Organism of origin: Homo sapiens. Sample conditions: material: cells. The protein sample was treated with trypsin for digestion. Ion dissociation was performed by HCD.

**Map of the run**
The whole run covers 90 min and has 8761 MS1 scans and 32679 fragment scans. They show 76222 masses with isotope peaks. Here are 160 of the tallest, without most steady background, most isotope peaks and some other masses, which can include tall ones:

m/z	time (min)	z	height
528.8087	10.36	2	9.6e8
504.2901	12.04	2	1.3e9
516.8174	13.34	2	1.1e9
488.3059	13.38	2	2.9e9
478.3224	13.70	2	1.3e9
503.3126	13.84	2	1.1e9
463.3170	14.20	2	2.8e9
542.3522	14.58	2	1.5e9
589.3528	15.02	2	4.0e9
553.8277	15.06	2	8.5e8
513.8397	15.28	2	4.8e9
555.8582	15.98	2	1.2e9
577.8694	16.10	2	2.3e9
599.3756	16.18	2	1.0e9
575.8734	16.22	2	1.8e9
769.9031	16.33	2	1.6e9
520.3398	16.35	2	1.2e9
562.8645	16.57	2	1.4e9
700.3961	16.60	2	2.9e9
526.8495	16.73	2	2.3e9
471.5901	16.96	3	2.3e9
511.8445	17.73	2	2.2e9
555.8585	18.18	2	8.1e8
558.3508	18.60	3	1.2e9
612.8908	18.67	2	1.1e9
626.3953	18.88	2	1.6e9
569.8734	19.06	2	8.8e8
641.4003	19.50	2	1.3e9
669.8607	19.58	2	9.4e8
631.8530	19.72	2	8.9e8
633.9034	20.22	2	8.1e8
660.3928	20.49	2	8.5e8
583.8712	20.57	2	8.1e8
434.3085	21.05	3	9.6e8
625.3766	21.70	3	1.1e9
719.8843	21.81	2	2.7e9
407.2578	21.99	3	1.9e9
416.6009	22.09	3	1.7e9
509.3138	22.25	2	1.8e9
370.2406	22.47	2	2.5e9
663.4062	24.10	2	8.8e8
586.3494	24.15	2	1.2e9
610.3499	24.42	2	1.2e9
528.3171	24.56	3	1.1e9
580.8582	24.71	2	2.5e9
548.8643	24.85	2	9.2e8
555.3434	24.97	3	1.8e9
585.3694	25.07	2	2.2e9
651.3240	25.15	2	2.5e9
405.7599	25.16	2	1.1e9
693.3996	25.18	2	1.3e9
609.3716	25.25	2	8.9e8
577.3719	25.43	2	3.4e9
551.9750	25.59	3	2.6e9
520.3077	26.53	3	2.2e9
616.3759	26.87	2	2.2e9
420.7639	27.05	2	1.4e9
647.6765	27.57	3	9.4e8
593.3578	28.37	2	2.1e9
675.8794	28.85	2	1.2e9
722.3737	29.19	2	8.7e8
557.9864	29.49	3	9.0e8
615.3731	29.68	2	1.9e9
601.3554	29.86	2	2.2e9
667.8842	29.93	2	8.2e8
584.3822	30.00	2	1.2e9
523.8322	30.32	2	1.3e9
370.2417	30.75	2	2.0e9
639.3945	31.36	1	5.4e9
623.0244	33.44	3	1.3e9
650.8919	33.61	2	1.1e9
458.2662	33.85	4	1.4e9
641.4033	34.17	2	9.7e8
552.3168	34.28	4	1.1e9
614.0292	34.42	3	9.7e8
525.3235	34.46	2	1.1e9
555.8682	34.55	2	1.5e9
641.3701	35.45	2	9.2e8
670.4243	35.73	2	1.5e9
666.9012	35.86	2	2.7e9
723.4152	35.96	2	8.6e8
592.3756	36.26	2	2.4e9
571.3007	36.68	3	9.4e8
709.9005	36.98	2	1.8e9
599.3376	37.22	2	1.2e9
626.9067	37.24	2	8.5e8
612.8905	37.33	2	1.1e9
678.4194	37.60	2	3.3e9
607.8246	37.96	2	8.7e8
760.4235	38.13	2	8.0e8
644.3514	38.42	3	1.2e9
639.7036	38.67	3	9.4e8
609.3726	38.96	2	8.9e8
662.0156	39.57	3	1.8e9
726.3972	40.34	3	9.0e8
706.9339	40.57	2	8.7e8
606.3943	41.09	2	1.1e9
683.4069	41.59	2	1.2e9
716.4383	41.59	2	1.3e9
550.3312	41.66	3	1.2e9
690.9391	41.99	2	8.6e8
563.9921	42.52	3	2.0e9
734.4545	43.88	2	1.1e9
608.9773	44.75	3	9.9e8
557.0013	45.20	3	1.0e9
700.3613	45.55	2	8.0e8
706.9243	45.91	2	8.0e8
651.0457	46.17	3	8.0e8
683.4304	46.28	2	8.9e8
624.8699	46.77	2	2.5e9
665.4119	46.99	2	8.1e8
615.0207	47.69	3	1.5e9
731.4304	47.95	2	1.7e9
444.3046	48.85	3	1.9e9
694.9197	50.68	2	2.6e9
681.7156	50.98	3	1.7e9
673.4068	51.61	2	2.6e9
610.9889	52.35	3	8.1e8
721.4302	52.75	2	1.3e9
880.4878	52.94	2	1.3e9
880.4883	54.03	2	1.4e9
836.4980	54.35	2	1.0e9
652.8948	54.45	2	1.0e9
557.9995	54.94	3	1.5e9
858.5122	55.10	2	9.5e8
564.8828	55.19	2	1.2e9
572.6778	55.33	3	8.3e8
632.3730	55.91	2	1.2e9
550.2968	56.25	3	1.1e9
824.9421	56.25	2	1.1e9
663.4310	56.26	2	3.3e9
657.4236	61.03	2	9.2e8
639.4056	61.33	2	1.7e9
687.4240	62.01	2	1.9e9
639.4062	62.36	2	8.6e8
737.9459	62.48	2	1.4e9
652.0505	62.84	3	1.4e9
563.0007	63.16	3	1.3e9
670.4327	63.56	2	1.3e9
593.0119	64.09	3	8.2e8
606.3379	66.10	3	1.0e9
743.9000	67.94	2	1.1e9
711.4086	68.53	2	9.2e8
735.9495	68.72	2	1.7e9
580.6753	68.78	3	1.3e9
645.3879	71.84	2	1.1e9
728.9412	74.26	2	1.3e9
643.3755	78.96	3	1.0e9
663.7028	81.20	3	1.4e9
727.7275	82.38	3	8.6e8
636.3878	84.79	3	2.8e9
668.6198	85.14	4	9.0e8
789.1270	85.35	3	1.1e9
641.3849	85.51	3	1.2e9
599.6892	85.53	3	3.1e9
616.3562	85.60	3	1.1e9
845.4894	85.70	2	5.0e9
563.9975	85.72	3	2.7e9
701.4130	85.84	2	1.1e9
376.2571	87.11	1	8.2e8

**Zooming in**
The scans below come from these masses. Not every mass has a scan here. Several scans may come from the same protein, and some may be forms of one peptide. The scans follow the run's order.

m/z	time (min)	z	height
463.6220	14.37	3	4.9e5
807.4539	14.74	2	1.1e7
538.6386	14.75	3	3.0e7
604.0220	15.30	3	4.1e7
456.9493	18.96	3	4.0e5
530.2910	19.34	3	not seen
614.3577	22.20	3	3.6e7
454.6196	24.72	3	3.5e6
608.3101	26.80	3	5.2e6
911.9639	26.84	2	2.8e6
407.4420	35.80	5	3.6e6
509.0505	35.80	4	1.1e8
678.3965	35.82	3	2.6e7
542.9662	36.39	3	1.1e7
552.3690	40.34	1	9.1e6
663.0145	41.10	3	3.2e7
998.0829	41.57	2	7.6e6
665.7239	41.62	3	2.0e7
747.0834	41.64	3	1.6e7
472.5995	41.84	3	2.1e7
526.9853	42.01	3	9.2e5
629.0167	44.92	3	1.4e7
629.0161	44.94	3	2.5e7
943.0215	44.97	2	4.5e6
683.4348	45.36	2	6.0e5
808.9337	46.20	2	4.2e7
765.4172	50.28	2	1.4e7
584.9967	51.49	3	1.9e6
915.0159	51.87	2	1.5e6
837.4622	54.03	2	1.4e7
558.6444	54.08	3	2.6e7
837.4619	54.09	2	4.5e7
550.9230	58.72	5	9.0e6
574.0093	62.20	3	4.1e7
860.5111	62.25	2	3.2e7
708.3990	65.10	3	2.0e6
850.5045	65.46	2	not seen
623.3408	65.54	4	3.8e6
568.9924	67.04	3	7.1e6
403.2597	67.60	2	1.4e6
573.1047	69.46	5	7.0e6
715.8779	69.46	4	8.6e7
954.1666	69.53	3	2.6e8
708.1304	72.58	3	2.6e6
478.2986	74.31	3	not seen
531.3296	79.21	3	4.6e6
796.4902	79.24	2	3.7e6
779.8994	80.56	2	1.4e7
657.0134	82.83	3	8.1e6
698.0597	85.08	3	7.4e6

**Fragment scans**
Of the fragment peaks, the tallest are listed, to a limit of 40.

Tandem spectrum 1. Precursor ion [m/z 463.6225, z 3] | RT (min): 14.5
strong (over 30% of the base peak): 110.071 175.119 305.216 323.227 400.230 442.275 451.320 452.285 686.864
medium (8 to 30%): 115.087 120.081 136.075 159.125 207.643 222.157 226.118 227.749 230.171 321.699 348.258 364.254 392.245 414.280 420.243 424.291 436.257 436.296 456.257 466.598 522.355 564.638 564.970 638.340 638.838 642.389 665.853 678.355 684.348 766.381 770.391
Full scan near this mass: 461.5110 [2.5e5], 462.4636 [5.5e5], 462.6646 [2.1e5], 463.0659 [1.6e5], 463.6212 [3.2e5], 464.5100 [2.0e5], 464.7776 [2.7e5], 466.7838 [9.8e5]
Possible sequences:
1. [TMTpro]-HISPQAK[TMTpro] (confidence 85%)
Source protein: Alpha-galactosidase A (GLA, P06280)
Matched peaks: 451.32: y1+, 522.36: y2+, 442.28: b1+, 642.39: b3+, 321.70: b3++, 414.28: a1+, 110.07: H immonium, 305.22: cleaved tag

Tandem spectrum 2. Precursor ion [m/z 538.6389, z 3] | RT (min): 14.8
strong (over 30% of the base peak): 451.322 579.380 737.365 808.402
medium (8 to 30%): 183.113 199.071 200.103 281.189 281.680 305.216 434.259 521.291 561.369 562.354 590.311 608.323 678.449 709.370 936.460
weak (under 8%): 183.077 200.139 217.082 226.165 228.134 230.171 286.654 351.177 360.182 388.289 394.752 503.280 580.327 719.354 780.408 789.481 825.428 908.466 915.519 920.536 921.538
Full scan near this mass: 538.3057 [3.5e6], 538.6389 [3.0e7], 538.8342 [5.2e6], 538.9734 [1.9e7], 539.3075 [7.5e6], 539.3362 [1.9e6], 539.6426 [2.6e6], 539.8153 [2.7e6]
Possible sequences:
1. [TMTpro]-ESSEAQVQK[TMTpro] (confidence 99%)
Source protein: Protein PRRC2C (PRRC2C, Q9Y520)
Matched peaks: 451.32: y1+, 226.17: y1++, 579.38: y2+, 678.45: y3+, 434.26: b1+, 521.29: b2+, 608.32: b3+, 737.37: b4+, 808.40: b5+, 936.46: b6+, 561.37: y2-H2O+, 562.35: y2-NH3+, 281.68: y2-NH3++, 789.48: y4-NH3+, 503.28: b2-H2O+, 590.31: b3-H2O+, 719.35: b4-H2O+, 580.33: a3+, 709.37: a4+, 780.41: a5+, 908.47: a6+, 199.07: int. SE-H2O, 200.10: int. AQ, 200.14: int. QV-CO, 217.08: int. SE, 228.13: int. QV, 305.22: cleaved tag

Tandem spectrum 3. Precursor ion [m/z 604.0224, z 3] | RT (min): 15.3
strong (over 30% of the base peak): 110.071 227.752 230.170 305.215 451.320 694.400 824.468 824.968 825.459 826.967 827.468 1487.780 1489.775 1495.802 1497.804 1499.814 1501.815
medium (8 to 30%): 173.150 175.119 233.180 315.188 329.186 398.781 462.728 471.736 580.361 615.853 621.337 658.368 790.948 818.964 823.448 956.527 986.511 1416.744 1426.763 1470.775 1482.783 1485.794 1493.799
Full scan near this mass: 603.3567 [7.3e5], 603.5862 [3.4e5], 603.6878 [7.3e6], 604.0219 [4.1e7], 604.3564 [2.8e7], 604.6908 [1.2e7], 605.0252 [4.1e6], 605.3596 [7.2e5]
Possible sequences:
1. [TMTpro]-SK[TMTpro]YENEK[TMTpro] (confidence 90%)
Source protein: Protein bicaudal D homolog 2 (BICD2, Q8TD16)
Matched peaks: 451.32: y1+, 580.36: y2+, 694.40: y3+, 823.45: y4+, 986.51: y5+, 615.85: b5++, 305.22: cleaved tag

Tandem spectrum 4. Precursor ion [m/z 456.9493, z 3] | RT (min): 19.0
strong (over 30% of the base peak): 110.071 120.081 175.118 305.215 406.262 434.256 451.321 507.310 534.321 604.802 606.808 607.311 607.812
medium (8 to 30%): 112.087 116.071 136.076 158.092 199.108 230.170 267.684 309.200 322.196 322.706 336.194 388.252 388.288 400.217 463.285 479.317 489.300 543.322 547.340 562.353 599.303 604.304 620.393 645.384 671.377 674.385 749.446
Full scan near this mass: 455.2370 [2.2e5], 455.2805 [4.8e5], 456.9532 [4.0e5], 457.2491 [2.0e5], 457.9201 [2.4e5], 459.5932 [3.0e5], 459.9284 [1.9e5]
Possible sequences: none found

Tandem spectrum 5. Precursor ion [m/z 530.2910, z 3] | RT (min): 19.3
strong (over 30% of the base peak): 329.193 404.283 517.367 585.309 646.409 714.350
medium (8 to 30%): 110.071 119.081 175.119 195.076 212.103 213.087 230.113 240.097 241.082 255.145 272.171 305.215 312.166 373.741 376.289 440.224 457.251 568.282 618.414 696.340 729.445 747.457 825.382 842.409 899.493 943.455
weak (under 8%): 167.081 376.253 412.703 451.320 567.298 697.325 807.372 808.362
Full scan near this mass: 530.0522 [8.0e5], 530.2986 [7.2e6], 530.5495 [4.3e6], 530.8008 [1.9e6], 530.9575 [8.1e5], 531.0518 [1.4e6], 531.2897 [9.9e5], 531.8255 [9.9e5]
Possible sequences:
1. [TMTpro]-VLETQEQQGPR (confidence 99%)
Source protein: Fanconi anemia group G protein (FANCG, O15287)
Matched peaks: 175.12: y1+, 272.17: y2+, 329.19: y3+, 457.25: y4+, 585.31: y5+, 714.35: y6+, 842.41: y7+, 943.46: y8+, 404.28: b1+, 517.37: b2+, 646.41: b3+, 747.46: b4+, 255.15: y2-NH3+, 312.17: y3-NH3+, 440.22: y4-NH3+, 568.28: y5-NH3+, 696.34: y6-H2O+, 697.33: y6-NH3+, 825.38: y7-NH3+, 412.70: y7-H2O++, 729.45: b4-H2O+, 376.29: a1+, 618.41: a3+, 212.10: int. TQ-H2O, 230.11: int. TQ, 305.22: cleaved tag

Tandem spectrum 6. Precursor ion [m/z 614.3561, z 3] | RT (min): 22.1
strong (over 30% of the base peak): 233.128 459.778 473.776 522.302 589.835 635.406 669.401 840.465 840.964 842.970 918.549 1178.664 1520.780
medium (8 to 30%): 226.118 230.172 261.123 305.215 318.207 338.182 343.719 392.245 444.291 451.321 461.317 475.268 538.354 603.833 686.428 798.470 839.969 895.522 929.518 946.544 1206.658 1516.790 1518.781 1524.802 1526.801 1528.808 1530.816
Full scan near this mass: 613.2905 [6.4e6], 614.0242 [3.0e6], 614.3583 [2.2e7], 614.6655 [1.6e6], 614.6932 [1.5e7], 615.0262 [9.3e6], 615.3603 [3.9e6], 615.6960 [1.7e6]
Possible sequences:
1. [TMTpro]-RPQPYPYPSK[TMTpro] (confidence 99%)
Source protein: Thioredoxin-related transmembrane protein 1 (TMX1, Q9H3N1)
Matched peaks: 451.32: y1+, 538.35: y2+, 635.41: y3+, 318.21: y3++, 798.47: y4+, 895.52: y5+, 461.32: b1+, 686.43: b3+, 343.72: b3++, 392.25: b4++, 946.54: b5+, 473.78: b5++, 522.30: b6++, 1206.66: b7+, 603.83: b7++, 669.40: b3-NH3+, 929.52: b5-NH3+, 918.55: a5+, 1178.66: a7+, 226.12: int. PQ, 233.13: int. PY-CO, 261.12: int. PY, 305.22: cleaved tag

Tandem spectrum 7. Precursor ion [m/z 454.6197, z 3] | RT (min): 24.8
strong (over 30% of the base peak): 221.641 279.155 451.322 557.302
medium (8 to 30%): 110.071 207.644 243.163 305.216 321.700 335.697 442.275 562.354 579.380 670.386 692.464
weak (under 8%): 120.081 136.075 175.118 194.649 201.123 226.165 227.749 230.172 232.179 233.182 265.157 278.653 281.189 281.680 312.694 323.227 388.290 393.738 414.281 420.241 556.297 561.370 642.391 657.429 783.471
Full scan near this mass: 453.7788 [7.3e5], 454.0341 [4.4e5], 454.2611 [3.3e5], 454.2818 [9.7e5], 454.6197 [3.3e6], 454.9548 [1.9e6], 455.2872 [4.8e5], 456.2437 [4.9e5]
Possible sequences:
1. [TMTpro]-HLVEAGK[TMTpro] (confidence 75%)
Source protein: Isoform 2 of Interleukin-17 receptor E-like protein (IL17REL, Q6ZVW7-2), if the peptide is right
Matched peaks: 451.32: y1+, 226.17: y1++, 579.38: y3+, 442.28: b1+, 221.64: b1++, 783.47: b4+, 561.37: y3-H2O+, 562.35: y3-NH3+, 281.68: y3-NH3++, 414.28: a1+, 110.07: H immonium, 305.22: cleaved tag

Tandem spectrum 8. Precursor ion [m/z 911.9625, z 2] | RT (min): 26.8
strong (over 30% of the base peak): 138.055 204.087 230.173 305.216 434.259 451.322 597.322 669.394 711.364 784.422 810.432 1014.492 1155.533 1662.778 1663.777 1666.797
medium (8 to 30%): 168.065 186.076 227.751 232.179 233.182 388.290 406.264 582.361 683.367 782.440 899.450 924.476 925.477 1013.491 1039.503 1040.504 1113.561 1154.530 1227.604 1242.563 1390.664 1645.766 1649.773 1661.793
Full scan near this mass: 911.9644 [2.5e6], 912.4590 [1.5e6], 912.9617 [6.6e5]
Possible sequences:
1. [TMTpro]-EYNVNDDSMK[TMTpro] (confidence 99%)
Source protein: Helicase-like transcription factor (HLTF, Q14527)
Matched peaks: 451.32: y1+, 582.36: y2+, 669.39: y3+, 784.42: y4+, 899.45: y5+, 1013.49: y6+, 434.26: b1+, 597.32: b2+, 711.36: b3+, 810.43: b4+, 924.48: b5+, 1039.50: b6+, 1154.53: b7+, 406.26: a1+, 683.37: a3+, 782.44: a4+, 305.22: cleaved tag, 925.48: b5+ isotope, 1014.49: y6+ isotope

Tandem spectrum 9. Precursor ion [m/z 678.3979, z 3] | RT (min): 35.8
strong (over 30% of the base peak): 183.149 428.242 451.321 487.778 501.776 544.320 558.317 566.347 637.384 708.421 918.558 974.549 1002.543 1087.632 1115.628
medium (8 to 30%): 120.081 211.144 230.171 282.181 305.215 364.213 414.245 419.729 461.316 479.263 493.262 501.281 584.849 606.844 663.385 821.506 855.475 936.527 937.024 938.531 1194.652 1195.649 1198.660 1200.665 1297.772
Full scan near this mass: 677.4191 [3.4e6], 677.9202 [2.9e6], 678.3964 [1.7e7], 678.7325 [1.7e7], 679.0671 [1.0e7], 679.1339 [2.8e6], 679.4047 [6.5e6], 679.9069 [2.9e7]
Possible sequences:
1. [TMTpro]-RHEQFIPIAADK[TMTpro] (confidence 99%)
Source protein: Protein PRRC2C (PRRC2C, Q9Y520)
Matched peaks: 451.32: y1+, 566.35: y2+, 637.38: y3+, 708.42: y4+, 821.51: y5+, 918.56: y6+, 461.32: b1+, 364.21: b3++, 855.48: b4+, 428.24: b4++, 1002.54: b5+, 501.78: b5++, 1115.63: b6+, 558.32: b6++, 606.84: b7++, 663.39: b8++, 419.73: b4-NH3++, 493.26: b5-NH3++, 1195.65: b7-NH3+, 974.55: a5+, 1087.63: a6+, 183.15: int. IP-CO, 211.14: int. IP, 282.18: int. PIA, 120.08: F immonium, 305.22: cleaved tag

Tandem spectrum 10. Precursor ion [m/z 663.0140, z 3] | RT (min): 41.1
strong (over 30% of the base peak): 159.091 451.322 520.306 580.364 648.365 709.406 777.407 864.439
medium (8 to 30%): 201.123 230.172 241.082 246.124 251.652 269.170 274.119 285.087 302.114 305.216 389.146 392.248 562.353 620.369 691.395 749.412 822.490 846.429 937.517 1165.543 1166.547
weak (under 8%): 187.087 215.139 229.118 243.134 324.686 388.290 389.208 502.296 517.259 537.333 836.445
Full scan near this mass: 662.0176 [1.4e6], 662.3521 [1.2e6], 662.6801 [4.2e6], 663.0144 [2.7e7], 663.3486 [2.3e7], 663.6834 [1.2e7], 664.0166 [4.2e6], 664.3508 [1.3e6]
Possible sequences:
1. [TMTpro]-SQQESWDLEEK[TMTpro] (confidence 99%)
Source protein: Centromere protein H (CENPH, Q9H3R5)
Matched peaks: 451.32: y1+, 580.36: y2+, 709.41: y3+, 822.49: y4+, 937.52: y5+, 392.25: b1+, 520.31: b2+, 648.37: b3+, 777.41: b4+, 864.44: b5+, 1165.54: b7+, 562.35: y2-H2O+, 691.40: y3-H2O+, 502.30: b2-H2O+, 846.43: b5-H2O+, 620.37: a3+, 749.41: a4+, 836.45: a5+, 201.12: int. DL-CO, 215.14: int. LE-CO, 229.12: int. DL, 243.13: int. LE, 246.12: int. SW-CO, 274.12: int. SW, 302.11: int. WD, 389.15: int. SWD, 159.09: W immonium, 305.22: cleaved tag

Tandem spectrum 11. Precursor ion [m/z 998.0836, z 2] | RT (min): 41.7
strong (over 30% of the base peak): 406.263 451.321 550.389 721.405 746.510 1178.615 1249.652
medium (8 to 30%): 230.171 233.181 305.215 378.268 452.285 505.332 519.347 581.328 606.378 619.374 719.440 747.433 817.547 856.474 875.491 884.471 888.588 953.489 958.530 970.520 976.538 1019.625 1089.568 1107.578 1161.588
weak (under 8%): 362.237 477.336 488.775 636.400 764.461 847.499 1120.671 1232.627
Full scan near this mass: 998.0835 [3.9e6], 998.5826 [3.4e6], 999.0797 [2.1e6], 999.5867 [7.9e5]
Possible sequences:
1. [TMTpro]-TVNQQTMAAPVVK[TMTpro] (confidence 99%)
Source protein: Protein PRRC2C (PRRC2C, Q9Y520)
Matched peaks: 451.32: y1+, 550.39: y2+, 746.51: y4+, 817.55: y5+, 888.59: y6+, 1019.63: y7+, 1120.67: y8+, 406.26: b1+, 505.33: b2+, 619.37: b3+, 747.43: b4+, 875.49: b5+, 976.54: b6+, 1107.58: b7+, 1178.62: b8+, 1249.65: b9+, 958.53: b6-H2O+, 1089.57: b7-H2O+, 1161.59: b8-NH3+, 1232.63: b9-NH3+, 378.27: a1+, 477.34: a2+, 719.44: a4+, 847.50: a5+, 305.22: cleaved tag

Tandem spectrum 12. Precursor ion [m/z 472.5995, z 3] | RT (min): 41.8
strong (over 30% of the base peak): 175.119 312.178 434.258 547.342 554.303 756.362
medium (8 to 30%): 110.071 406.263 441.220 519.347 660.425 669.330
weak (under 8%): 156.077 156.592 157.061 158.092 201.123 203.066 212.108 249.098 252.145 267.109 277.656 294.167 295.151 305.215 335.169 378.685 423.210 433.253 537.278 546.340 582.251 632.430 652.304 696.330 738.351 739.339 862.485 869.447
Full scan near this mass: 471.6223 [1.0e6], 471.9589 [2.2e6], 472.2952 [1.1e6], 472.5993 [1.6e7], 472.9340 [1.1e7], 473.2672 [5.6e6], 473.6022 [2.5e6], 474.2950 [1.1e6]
Possible sequences:
1. [TMTpro]-ELISDLEHR (confidence 99%)
Source protein: Tripartite motif-containing protein 5 (TRIM5, Q9C035)
Matched peaks: 175.12: y1+, 312.18: y2+, 156.59: y2++, 441.22: y3+, 554.30: y4+, 277.66: y4++, 669.33: y5+, 335.17: y5++, 756.36: y6+, 378.69: y6++, 869.45: y7+, 434.26: b1+, 547.34: b2+, 660.43: b3+, 862.49: b5+, 158.09: y1-NH3+, 294.17: y2-H2O+, 295.15: y2-NH3+, 423.21: y3-H2O+, 212.11: y3-H2O++, 537.28: y4-NH3+, 652.30: y5-NH3+, 738.35: y6-H2O+, 739.34: y6-NH3+, 406.26: a1+, 519.35: a2+, 632.43: a3+, 201.12: int. IS, 203.07: int. SD, 249.10: int. EH-H2O, 267.11: int. EH, 110.07: H immonium, 305.22: cleaved tag

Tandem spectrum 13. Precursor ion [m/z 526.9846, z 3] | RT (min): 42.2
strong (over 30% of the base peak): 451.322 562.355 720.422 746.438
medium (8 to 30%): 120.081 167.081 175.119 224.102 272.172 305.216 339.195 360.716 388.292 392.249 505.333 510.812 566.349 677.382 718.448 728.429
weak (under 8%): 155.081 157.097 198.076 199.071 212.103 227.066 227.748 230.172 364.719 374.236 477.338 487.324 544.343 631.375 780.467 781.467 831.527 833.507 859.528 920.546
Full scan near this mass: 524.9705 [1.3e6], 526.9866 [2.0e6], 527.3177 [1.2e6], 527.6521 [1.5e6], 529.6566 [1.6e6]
Possible sequences:
1. [TMTpro]-SLGPSLAT[Dehydrated]DK[TMTpro] (confidence 90%)
Source protein: Thioredoxin-related transmembrane protein 1 (TMX1, Q9H3N1)
Matched peaks: 451.32: y1+, 566.35: y2+, 720.42: y4+, 360.72: y4++, 833.51: y5+, 920.55: y6+, 392.25: b1+, 505.33: b2+, 562.36: b3+, 746.44: b5+, 859.53: b6+, 631.38: y3-H2O+, 487.32: b2-H2O+, 544.34: b3-H2O+, 728.43: b5-H2O+, 477.34: a2+, 718.45: a5+, 831.53: a6+, 155.08: int. GP, 199.07: int. T[Dehydrated]D, 305.22: cleaved tag

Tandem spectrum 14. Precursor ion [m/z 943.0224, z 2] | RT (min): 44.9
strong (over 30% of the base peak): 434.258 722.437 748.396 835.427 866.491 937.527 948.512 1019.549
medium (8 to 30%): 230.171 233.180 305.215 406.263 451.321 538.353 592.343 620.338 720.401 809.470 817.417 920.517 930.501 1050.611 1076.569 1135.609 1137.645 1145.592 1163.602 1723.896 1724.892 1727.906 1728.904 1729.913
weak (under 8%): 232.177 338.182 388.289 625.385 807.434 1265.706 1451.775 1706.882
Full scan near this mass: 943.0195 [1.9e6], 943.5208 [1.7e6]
Possible sequences:
1. [TMTpro]-EWQSLAGSPSSK[TMTpro] (confidence 99%)
Source protein: Peroxisomal bifunctional enzyme (EHHADH, Q08426)
Matched peaks: 451.32: y1+, 538.35: y2+, 625.39: y3+, 722.44: y4+, 809.47: y5+, 866.49: y6+, 937.53: y7+, 1050.61: y8+, 1137.65: y9+, 1265.71: y10+, 1451.78: y11+, 434.26: b1+, 620.34: b2+, 748.40: b3+, 835.43: b4+, 948.51: b5+, 1019.55: b6+, 1076.57: b7+, 1163.60: b8+, 817.42: b4-H2O+, 930.50: b5-H2O+, 1145.59: b8-H2O+, 406.26: a1+, 592.34: a2+, 720.40: a3+, 807.43: a4+, 920.52: a5+, 1135.61: a8+, 305.22: cleaved tag

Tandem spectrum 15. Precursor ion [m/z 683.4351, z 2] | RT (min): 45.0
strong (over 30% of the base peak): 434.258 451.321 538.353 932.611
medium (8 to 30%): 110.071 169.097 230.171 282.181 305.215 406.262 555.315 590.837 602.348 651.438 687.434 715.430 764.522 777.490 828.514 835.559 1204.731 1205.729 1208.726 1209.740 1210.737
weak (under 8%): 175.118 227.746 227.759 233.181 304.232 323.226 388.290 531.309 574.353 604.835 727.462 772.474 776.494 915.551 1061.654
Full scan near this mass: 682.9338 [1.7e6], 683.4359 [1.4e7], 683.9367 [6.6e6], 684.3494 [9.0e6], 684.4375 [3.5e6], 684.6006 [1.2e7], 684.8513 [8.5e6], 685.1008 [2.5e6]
Possible sequences:
1. [TMTpro]-EPALLSK[TMTpro] (confidence 99%)
Source protein: Helicase-like transcription factor (HLTF, Q14527)
Matched peaks: 451.32: y1+, 538.35: y2+, 651.44: y3+, 764.52: y4+, 835.56: y5+, 932.61: y6+, 434.26: b1+, 531.31: b2+, 602.35: b3+, 715.43: b4+, 828.51: b5+, 915.55: b6+, 406.26: a1+, 574.35: a3+, 687.43: a4+, 169.10: int. PA, 282.18: int. PAL, 305.22: cleaved tag

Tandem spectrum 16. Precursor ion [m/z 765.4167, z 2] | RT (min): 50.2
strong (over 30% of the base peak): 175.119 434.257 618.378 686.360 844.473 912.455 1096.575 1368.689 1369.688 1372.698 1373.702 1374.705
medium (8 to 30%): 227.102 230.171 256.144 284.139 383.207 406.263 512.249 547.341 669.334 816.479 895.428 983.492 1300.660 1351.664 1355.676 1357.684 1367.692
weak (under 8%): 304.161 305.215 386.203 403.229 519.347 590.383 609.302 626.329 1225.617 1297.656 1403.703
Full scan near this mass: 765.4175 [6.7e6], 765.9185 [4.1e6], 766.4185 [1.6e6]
Possible sequences:
1. [TMTpro]-ELAPEPWVER (confidence 99%)
Source protein: Protein HGH1 homolog (HGH1, Q9BTY7)
Matched peaks: 175.12: y1+, 304.16: y2+, 403.23: y3+, 686.36: y5+, 912.46: y7+, 983.49: y8+, 1096.58: y9+, 434.26: b1+, 547.34: b2+, 618.38: b3+, 844.47: b5+, 386.20: y3-NH3+, 669.33: y5-NH3+, 895.43: y7-NH3+, 406.26: a1+, 519.35: a2+, 590.38: a3+, 816.48: a5+, 227.10: int. PE, 256.14: int. PW-CO, 284.14: int. PW, 383.21: int. PWV, 512.25: int. EPWV, 609.30: int. PEPWV, 305.22: cleaved tag

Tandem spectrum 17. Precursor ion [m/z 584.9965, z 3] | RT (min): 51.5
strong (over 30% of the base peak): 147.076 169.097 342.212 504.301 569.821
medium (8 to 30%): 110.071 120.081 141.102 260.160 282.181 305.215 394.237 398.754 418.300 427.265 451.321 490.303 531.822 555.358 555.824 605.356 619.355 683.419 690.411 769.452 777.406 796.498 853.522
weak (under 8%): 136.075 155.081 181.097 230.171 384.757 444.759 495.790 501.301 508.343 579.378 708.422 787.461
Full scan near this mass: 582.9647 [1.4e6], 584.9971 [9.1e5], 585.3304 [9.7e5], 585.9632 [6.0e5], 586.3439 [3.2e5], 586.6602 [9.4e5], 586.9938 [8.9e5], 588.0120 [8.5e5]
Possible sequences:
1. [TMTpro]-IHQIGPGMVQQIQ (confidence 99%)
Source protein: DnaJ homolog subfamily A member 1 (DNAJA1, P31689)
Matched peaks: 147.08: y1+, 260.16: y2+, 418.30: b1+, 555.36: b2+, 683.42: b3+, 342.21: b3++, 796.50: b4+, 398.75: b4++, 853.52: b5+, 427.27: b5++, 504.30: b7++, 569.82: b8++, 619.36: b9++, 495.79: b7-NH3++, 155.08: int. GP, 110.07: H immonium, 305.22: cleaved tag

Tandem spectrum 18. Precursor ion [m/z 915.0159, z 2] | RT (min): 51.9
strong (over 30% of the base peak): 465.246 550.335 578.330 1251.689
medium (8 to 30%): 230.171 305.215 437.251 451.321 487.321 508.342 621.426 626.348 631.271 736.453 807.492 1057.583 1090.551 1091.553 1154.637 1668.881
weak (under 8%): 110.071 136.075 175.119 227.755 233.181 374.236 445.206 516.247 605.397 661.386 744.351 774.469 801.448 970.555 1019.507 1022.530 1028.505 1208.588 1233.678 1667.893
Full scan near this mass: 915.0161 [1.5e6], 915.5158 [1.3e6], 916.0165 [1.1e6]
Possible sequences:
1. [TMTpro]-C[Carbamidomethyl]IPPSYADLGK[TMTpro] (confidence 90%)
Source protein: Non-selective voltage-gated ion channel VDAC2 (VDAC2, P45880)
Matched peaks: 451.32: y1+, 508.34: y2+, 621.43: y3+, 736.45: y4+, 807.49: y5+, 970.56: y6+, 1057.58: y7+, 1154.64: y8+, 1251.69: y9+, 626.35: y9++, 465.25: b1+, 578.33: b2+, 1022.53: b6+, 1208.59: b8+, 1233.68: y9-H2O+, 437.25: a1+, 550.34: a2+, 445.21: int. PPSY, 516.25: int. PPSYA, 631.27: int. PPSYAD, 136.08: Y immonium, 305.22: cleaved tag

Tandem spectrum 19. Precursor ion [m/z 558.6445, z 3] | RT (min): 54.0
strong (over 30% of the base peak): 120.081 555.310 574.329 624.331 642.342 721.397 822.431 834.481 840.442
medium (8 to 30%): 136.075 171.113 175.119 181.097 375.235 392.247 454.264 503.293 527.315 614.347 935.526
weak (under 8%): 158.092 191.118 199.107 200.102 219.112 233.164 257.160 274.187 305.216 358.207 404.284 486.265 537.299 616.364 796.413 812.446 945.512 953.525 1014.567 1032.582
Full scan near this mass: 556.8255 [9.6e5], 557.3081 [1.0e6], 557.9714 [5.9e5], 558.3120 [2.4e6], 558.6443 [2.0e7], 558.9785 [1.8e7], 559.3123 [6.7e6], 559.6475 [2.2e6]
Possible sequences:
1. [TMTpro]-SYSPTLFAQTVR (confidence 99%)
Source protein: Ubiquitin conjugation factor E4 A (UBE4A, Q14139)
Matched peaks: 175.12: y1+, 274.19: y2+, 375.24: y3+, 503.29: y4+, 574.33: y5+, 721.40: y6+, 834.48: y7+, 935.53: y8+, 1032.58: y9+, 392.25: b1+, 555.31: b2+, 642.34: b3+, 840.44: b5+, 953.53: b6+, 158.09: y1-NH3+, 257.16: y2-NH3+, 358.21: y3-NH3+, 486.27: y4-NH3+, 1014.57: y9-H2O+, 537.30: b2-H2O+, 624.33: b3-H2O+, 822.43: b5-H2O+, 527.32: a2+, 614.35: a3+, 812.45: a5+, 171.11: int. PT-CO, 181.10: int. PT-H2O, 191.12: int. FA-CO, 199.11: int. PT, 200.10: int. AQ, 219.11: int. FA, 120.08: F immonium, 136.08: Y immonium, 305.22: cleaved tag

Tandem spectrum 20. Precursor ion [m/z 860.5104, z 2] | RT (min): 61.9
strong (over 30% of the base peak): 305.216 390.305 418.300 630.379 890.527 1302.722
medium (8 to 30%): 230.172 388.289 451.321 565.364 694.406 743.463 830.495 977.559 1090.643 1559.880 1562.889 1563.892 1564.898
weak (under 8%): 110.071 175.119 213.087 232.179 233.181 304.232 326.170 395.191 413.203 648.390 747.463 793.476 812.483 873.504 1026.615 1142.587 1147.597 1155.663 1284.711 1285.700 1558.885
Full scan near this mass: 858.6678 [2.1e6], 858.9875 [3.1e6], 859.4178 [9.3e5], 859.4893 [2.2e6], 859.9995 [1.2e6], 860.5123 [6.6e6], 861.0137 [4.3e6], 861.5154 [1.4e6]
Possible sequences:
1. [TMTpro]-LPDLSPVENK[TMTpro] (confidence 99%)
Source protein: Protein PRRC2C (PRRC2C, Q9Y520)
Matched peaks: 451.32: y1+, 565.36: y2+, 694.41: y3+, 793.48: y4+, 890.53: y5+, 977.56: y6+, 1090.64: y7+, 1302.72: y9+, 418.30: b1+, 630.38: b3+, 743.46: b4+, 830.50: b5+, 1026.62: b7+, 1155.66: b8+, 873.50: y5-NH3+, 1284.71: y9-H2O+, 1285.70: y9-NH3+, 812.48: b5-H2O+, 390.31: a1+, 213.09: int. PD, 326.17: int. PDL, 413.20: int. PDLS, 305.22: cleaved tag

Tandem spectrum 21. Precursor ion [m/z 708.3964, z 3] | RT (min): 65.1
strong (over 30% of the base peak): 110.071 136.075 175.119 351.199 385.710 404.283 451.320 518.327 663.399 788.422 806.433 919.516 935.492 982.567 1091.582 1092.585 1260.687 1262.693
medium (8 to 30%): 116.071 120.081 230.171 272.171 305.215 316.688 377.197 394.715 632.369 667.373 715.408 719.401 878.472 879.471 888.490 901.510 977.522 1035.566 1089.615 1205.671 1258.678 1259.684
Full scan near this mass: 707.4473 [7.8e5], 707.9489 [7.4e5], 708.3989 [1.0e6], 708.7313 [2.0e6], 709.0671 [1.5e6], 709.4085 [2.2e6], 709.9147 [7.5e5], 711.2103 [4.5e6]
Possible sequences:
1. [TMTpro]-VNNSSLIGVGYTQTLRP (confidence 99%)
Source protein: Non-selective voltage-gated ion channel VDAC2 (VDAC2, P45880)
Matched peaks: 116.07: y1+, 272.17: y2+, 715.41: y6+, 878.47: y7+, 935.49: y8+, 1091.58: y10+, 404.28: b1+, 518.33: b2+, 632.37: b3+, 719.40: b4+, 806.43: b5+, 919.52: b6+, 1089.62: b8+, 788.42: b5-H2O+, 901.51: b6-H2O+, 136.08: Y immonium, 305.22: cleaved tag, 879.47: y7+ isotope

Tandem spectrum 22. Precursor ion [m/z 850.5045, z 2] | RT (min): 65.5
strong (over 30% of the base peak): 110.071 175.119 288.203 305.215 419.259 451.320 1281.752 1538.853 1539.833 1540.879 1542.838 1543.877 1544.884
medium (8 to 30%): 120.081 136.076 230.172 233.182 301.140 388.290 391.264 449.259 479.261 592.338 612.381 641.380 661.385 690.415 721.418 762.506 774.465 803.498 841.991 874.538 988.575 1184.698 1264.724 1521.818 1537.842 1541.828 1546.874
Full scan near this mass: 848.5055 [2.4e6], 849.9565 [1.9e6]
Possible sequences:
1. [TMTpro]-NPPVNAISTTLLR (confidence 99%)
Source protein: Peroxisomal bifunctional enzyme (EHHADH, Q08426)
Matched peaks: 175.12: y1+, 288.20: y2+, 690.42: y6+, 803.50: y7+, 874.54: y8+, 988.58: y9+, 1184.70: y11+, 1281.75: y12+, 641.38: y12++, 419.26: b1+, 1264.72: y12-NH3+, 391.26: a1+, 841.99: precursor-NH3++, 479.26: int. PPVNA, 305.22: cleaved tag

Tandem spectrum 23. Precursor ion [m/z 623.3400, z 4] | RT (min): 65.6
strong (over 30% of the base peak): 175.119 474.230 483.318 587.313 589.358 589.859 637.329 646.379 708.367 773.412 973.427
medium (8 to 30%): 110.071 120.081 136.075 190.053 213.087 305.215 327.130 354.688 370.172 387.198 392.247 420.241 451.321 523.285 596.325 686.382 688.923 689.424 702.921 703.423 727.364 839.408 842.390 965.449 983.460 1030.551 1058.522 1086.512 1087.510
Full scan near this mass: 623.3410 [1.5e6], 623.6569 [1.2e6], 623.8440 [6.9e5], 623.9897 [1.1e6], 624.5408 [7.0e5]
Possible sequences:
1. [TMTpro]-DIK[TMTpro]PDNILMDMNGHIR (confidence 99%)
Source protein: Serine/threonine-protein kinase MRCK alpha (CDC42BPA, Q5VT25)
Matched peaks: 175.12: y1+, 596.33: y5+, 727.36: y6+, 842.39: y7+, 973.43: y8+, 1086.51: y9+, 420.24: b1+, 483.32: b3++, 589.36: b5++, 646.38: b6++, 702.92: b7++, 392.25: a1+, 327.13: int. PDN, 110.07: H immonium, 305.22: cleaved tag, 589.86: b5++ isotope, 703.42: b7++ isotope, 1087.51: y9+ isotope

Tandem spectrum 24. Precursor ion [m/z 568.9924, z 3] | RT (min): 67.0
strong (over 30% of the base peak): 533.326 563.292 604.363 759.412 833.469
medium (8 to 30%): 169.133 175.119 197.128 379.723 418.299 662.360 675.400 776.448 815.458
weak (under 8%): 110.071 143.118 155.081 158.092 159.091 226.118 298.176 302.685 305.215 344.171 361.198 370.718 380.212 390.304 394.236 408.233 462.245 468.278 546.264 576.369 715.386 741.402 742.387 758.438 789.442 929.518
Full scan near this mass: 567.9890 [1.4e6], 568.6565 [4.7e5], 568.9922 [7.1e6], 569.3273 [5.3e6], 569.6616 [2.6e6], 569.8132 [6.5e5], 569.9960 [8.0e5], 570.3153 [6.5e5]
Possible sequences:
1. [TMTpro]-IDAATGIPVTTWR (confidence 99%)
Source protein: Fermitin family homolog 1 (FERMT1, Q9BQL6)
Matched peaks: 175.12: y1+, 361.20: y2+, 462.25: y3+, 563.29: y4+, 662.36: y5+, 759.41: y6+, 380.21: y6++, 929.52: y8+, 418.30: b1+, 533.33: b2+, 604.36: b3+, 675.40: b4+, 776.45: b5+, 833.47: b6+, 158.09: y1-NH3+, 344.17: y2-NH3+, 546.26: y4-NH3+, 741.40: y6-H2O+, 742.39: y6-NH3+, 758.44: b5-H2O+, 815.46: b6-H2O+, 390.30: a1+, 576.37: a3+, 169.13: int. PV-CO, 197.13: int. PV, 298.18: int. PVT, 159.09: W immonium, 305.22: cleaved tag

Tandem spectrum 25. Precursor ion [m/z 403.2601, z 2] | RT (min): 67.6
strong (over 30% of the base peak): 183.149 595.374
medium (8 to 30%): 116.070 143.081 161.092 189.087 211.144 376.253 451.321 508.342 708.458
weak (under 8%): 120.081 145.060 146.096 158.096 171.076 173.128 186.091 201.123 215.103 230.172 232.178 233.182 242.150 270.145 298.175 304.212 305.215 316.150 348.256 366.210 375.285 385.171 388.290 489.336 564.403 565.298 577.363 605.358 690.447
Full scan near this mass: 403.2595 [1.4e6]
Possible sequences: no confident match

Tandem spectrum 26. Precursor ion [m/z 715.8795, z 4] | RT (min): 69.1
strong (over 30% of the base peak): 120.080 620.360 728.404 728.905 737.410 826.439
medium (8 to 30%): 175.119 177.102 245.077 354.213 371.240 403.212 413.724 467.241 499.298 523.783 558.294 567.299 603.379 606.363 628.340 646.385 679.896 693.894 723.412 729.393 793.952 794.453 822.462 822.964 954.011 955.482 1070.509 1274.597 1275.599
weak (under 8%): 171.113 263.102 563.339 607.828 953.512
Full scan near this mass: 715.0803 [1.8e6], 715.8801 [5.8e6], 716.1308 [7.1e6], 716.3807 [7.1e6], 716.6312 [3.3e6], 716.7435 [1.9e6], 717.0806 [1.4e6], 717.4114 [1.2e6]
Possible sequences:
1. [TMTpro]-VLRPPGGGSNFSLGFDEPTEQPVR (confidence 99%)
Source protein: Jupiter microtubule associated homolog 1 (JPT1, Q9UK76)
Matched peaks: 175.12: y1+, 371.24: y3+, 499.30: y4+, 628.34: y5+, 729.39: y6+, 826.44: y7+, 413.72: y7++, 955.48: y8+, 1070.51: y9+, 1274.60: y11+, 563.34: b9++, 620.36: b10++, 693.89: b11++, 737.41: b12++, 793.95: b13++, 822.46: b14++, 953.51: b16++, 354.21: y3-NH3+, 728.40: b12-H2O++, 171.11: int. LG, 245.08: int. DE, 263.10: int. FD, 120.08: F immonium, 728.91: b12-H2O++ isotope, 794.45: b13++ isotope, 822.96: b14++ isotope, 954.01: b16++ isotope, 1275.60: y11+ isotope

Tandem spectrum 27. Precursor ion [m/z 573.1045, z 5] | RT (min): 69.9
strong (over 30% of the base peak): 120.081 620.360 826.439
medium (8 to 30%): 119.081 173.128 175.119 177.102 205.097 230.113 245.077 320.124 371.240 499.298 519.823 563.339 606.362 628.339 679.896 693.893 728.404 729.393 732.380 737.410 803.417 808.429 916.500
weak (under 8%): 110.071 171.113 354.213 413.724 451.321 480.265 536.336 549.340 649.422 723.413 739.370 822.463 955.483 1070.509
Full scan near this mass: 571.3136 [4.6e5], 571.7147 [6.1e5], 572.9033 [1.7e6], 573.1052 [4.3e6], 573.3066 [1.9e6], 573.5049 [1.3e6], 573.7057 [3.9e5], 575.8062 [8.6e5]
Possible sequences:
1. [TMTpro]-VLRPPGGGSNFSLGFDEPTEQPVR isolated at M+1 (confidence 99%)
Source protein: Jupiter microtubule associated homolog 1 (JPT1, Q9UK76)
Matched peaks: 175.12: y1+, 371.24: y3+, 499.30: y4+, 628.34: y5+, 729.39: y6+, 826.44: y7+, 413.72: y7++, 955.48: y8+, 1070.51: y9+, 519.82: b8++, 563.34: b9++, 620.36: b10++, 693.89: b11++, 737.41: b12++, 822.46: b14++, 354.21: y3-NH3+, 808.43: y7-H2O+, 728.40: b12-H2O++, 171.11: int. LG, 177.10: int. GF-CO, 205.10: int. GF, 245.08: int. DE, 320.12: int. GFD, 120.08: F immonium

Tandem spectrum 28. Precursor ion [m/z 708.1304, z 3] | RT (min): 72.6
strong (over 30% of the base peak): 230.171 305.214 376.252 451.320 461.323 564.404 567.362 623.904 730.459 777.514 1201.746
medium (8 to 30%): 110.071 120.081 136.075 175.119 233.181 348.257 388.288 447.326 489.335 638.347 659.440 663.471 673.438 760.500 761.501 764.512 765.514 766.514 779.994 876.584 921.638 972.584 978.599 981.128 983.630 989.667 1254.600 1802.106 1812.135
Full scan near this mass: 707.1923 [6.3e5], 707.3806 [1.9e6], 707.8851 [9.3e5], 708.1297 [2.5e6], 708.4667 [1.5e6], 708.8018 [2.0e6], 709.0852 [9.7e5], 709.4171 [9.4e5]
Possible sequences:
1. [TMTpro]-ALK[TMTpro]PDLVNVIK[TMTpro] (confidence 99%)
Source protein: DNA polymerase alpha catalytic subunit (POLA1, P09884)
Matched peaks: 451.32: y1+, 564.40: y2+, 663.47: y3+, 777.51: y4+, 876.58: y5+, 989.67: y6+, 1201.75: y8+, 376.25: b1+, 489.34: b2+, 921.64: b3+, 461.32: b3++, 567.36: b5++, 623.90: b6++, 673.44: b7++, 730.46: b8++, 779.99: b9++, 348.26: a1+, 638.35: int. PDLVNV, 305.21: cleaved tag

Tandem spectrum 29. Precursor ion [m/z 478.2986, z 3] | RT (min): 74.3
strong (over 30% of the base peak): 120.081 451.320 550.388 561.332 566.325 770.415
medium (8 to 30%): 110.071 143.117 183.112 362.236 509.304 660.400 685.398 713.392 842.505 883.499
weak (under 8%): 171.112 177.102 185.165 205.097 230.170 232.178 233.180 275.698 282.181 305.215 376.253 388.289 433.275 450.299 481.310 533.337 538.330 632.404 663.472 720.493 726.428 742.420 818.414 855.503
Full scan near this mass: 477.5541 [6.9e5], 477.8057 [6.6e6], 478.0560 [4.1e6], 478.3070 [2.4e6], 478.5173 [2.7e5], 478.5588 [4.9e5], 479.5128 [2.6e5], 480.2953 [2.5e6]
Possible sequences:
1. [TMTpro]-GFGFGLVK[TMTpro] (confidence 99%)
Source protein: Non-selective voltage-gated ion channel VDAC2 (VDAC2, P45880)
Matched peaks: 451.32: y1+, 550.39: y2+, 275.70: y2++, 663.47: y3+, 720.49: y4+, 362.24: b1+, 509.30: b2+, 566.33: b3+, 713.39: b4+, 770.42: b5+, 883.50: b6+, 481.31: a2+, 538.33: a3+, 685.40: a4+, 742.42: a5+, 855.50: a6+, 143.12: int. GL-CO, 171.11: int. GL, 177.10: int. FG-CO, 205.10: int. FG, 120.08: F immonium, 305.22: cleaved tag

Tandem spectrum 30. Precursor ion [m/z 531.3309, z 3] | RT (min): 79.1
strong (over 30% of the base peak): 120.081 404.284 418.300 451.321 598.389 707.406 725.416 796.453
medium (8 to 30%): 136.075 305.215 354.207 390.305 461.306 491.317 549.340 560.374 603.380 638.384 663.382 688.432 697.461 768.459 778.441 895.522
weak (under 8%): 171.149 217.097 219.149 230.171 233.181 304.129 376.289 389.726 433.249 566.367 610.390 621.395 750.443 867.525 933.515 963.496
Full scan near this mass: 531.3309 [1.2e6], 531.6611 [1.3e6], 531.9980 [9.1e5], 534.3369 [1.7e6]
Possible sequences:
1. [TMTpro]-VSFSAVVFK[TMTpro] (confidence 99%)
Source protein: Fermitin family homolog 1 (FERMT1, Q9BQL6)
Matched peaks: 451.32: y1+, 598.39: y2+, 697.46: y3+, 404.28: b1+, 491.32: b2+, 638.38: b3+, 725.42: b4+, 796.45: b5+, 895.52: b6+, 707.41: b4-H2O+, 778.44: b5-H2O+, 376.29: a1+, 610.39: a3+, 768.46: a5+, 867.53: a6+, 120.08: F immonium, 305.22: cleaved tag

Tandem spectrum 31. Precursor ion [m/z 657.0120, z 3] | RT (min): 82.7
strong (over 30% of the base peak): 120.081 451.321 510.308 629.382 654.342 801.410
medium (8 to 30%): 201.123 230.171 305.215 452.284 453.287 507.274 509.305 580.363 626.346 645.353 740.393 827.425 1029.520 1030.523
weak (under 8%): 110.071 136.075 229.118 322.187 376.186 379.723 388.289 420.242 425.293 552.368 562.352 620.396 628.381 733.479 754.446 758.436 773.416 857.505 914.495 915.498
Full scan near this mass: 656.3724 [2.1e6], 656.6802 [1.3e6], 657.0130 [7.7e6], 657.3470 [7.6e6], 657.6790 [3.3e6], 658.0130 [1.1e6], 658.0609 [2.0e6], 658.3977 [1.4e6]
Possible sequences:
1. [TMTpro]-DSFFLDLSC[Carbamidomethyl]EK[TMTpro] (confidence 99%)
Source protein: Nuclear valosin-containing protein-like (NVL, O15381)
Matched peaks: 451.32: y1+, 580.36: y2+, 740.39: y3+, 827.43: y4+, 420.24: b1+, 507.27: b2+, 654.34: b3+, 801.41: b4+, 914.50: b5+, 1029.52: b6+, 562.35: y2-H2O+, 626.35: a3+, 773.42: a4+, 201.12: int. LS, 229.12: int. LD, 376.19: int. FLD, 120.08: F immonium, 305.22: cleaved tag, 915.50: b5+ isotope, 1030.52: b6+ isotope

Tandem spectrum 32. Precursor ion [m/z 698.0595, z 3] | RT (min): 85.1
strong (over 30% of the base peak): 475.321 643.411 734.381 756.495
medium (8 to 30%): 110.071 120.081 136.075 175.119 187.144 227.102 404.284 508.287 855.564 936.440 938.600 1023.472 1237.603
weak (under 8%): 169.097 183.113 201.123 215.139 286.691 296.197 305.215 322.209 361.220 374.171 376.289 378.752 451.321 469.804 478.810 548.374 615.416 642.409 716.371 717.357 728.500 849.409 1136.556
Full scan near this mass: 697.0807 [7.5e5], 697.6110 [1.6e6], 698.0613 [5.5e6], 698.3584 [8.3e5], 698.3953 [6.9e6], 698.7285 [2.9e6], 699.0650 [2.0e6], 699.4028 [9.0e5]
Possible sequences:
1. [TMTpro]-VAPALVTLSSDPEFSVR (confidence 99%)
Source protein: RAB11-binding protein RELCH (RELCH, Q9P260)
Matched peaks: 175.12: y1+, 361.22: y3+, 508.29: y4+, 734.38: y6+, 849.41: y7+, 936.44: y8+, 1023.47: y9+, 1136.56: y10+, 1237.60: y11+, 404.28: b1+, 475.32: b2+, 643.41: b4+, 756.50: b5+, 855.56: b6+, 716.37: y6-H2O+, 717.36: y6-NH3+, 938.60: b7-H2O+, 376.29: a1+, 615.42: a4+, 728.50: a5+, 169.10: int. AP, 183.11: int. VT-H2O, 187.14: int. TL-CO, 201.12: int. VT, 215.14: int. TL, 227.10: int. PE, 374.17: int. PEF, 120.08: F immonium, 305.22: cleaved tag

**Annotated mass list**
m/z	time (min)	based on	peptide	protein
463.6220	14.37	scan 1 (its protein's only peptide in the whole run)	[TMTpro]-HISPQAK[TMTpro]	GLA (rests on one peptide)
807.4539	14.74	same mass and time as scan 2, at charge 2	[TMTpro]-ESSEAQVQK[TMTpro]	PRRC2C
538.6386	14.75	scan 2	[TMTpro]-ESSEAQVQK[TMTpro]	PRRC2C
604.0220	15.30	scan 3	[TMTpro]-SK[TMTpro]YENEK[TMTpro]	BICD2
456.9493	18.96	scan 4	unknown	-
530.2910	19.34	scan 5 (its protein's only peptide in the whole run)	[TMTpro]-VLETQEQQGPR	FANCG (rests on one peptide)
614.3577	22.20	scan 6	[TMTpro]-RPQPYPYPSK[TMTpro]	TMX1
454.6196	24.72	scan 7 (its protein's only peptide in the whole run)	[TMTpro]-HLVEAGK[TMTpro] (uncertain)	IL17REL, if the peptide is right (rests on one peptide)
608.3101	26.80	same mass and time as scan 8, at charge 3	[TMTpro]-EYNVNDDSMK[TMTpro]	HLTF
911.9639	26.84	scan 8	[TMTpro]-EYNVNDDSMK[TMTpro]	HLTF
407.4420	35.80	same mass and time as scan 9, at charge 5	[TMTpro]-RHEQFIPIAADK[TMTpro]	PRRC2C
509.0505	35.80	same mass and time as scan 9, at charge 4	[TMTpro]-RHEQFIPIAADK[TMTpro]	PRRC2C
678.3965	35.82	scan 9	[TMTpro]-RHEQFIPIAADK[TMTpro]	PRRC2C
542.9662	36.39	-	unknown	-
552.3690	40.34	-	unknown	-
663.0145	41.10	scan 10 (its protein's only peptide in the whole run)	[TMTpro]-SQQESWDLEEK[TMTpro]	CENPH (rests on one peptide)
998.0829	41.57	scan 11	[TMTpro]-TVNQQTMAAPVVK[TMTpro]	PRRC2C
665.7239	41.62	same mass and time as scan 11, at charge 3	[TMTpro]-TVNQQTMAAPVVK[TMTpro]	PRRC2C
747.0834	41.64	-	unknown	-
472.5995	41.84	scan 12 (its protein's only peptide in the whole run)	[TMTpro]-ELISDLEHR	TRIM5 (rests on one peptide)
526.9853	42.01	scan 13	[TMTpro]-SLGPSLAT[Dehydrated]DK[TMTpro]	TMX1
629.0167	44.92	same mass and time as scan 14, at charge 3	[TMTpro]-EWQSLAGSPSSK[TMTpro]	EHHADH
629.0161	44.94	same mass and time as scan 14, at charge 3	[TMTpro]-EWQSLAGSPSSK[TMTpro]	EHHADH
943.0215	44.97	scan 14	[TMTpro]-EWQSLAGSPSSK[TMTpro]	EHHADH
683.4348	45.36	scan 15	[TMTpro]-EPALLSK[TMTpro]	HLTF
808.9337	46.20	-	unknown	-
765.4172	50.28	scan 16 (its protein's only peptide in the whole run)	[TMTpro]-ELAPEPWVER	HGH1 (rests on one peptide)
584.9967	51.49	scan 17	[TMTpro]-IHQIGPGMVQQIQ	DNAJA1
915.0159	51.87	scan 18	[TMTpro]-C[Carbamidomethyl]IPPSYADLGK[TMTpro]	VDAC2
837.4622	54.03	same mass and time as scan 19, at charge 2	[TMTpro]-SYSPTLFAQTVR	UBE4A
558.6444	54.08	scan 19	[TMTpro]-SYSPTLFAQTVR	UBE4A
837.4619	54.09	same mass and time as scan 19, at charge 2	[TMTpro]-SYSPTLFAQTVR	UBE4A
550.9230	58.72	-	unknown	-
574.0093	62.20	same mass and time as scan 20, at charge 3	[TMTpro]-LPDLSPVENK[TMTpro]	PRRC2C
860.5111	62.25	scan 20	[TMTpro]-LPDLSPVENK[TMTpro]	PRRC2C
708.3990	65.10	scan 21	[TMTpro]-VNNSSLIGVGYTQTLRP	VDAC2
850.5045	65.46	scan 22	[TMTpro]-NPPVNAISTTLLR	EHHADH
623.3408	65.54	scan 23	[TMTpro]-DIK[TMTpro]PDNILMDMNGHIR	CDC42BPA
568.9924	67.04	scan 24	[TMTpro]-IDAATGIPVTTWR	FERMT1
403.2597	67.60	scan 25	unknown	-
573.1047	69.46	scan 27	[TMTpro]-VLRPPGGGSNFSLGFDEPTEQPVR isolated at M+1	JPT1
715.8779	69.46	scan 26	[TMTpro]-VLRPPGGGSNFSLGFDEPTEQPVR	JPT1
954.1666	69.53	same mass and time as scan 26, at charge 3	[TMTpro]-VLRPPGGGSNFSLGFDEPTEQPVR	JPT1
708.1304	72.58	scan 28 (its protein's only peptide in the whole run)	[TMTpro]-ALK[TMTpro]PDLVNVIK[TMTpro]	POLA1 (rests on one peptide)
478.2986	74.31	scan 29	[TMTpro]-GFGFGLVK[TMTpro]	VDAC2
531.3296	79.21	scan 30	[TMTpro]-VSFSAVVFK[TMTpro]	FERMT1
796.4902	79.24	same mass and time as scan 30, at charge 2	[TMTpro]-VSFSAVVFK[TMTpro]	FERMT1
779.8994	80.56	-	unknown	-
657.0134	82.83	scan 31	[TMTpro]-DSFFLDLSC[Carbamidomethyl]EK[TMTpro]	NVL
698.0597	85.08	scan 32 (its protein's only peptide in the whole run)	[TMTpro]-VAPALVTLSSDPEFSVR	RELCH (rests on one peptide)

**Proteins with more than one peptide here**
- Scans 2, 9, 11 and 20: 4 peptides of Protein PRRC2C (PRRC2C, Q9Y520). These scans cover residues 865-873, 1121-1133, 1393-1404 and 2101-2110 of its 2896 residues.
- Scans 6 and 13: 2 peptides of Thioredoxin-related transmembrane protein 1 (TMX1, Q9H3N1). These scans cover residues 213-222 and 270-279 of its 280 residues.
- Scans 8 and 15: 2 peptides of Helicase-like transcription factor (HLTF, Q14527). These scans cover residues 331-340 and 517-523 of its 1009 residues.
- Scans 14 and 22: 2 peptides of Peroxisomal bifunctional enzyme (EHHADH, Q08426). These scans cover residues 18-30 and 711-722 of its 723 residues.
- Scans 18, 21 and 29: 3 peptides of Non-selective voltage-gated ion channel VDAC2 (VDAC2, P45880). These scans cover residues 13-23, 32-39 and 248-264 of its 294 residues.
- Scans 24 and 30: 2 peptides of Fermitin family homolog 1 (FERMT1, Q9BQL6). These scans cover residues 111-119 and 593-605 of its 677 residues.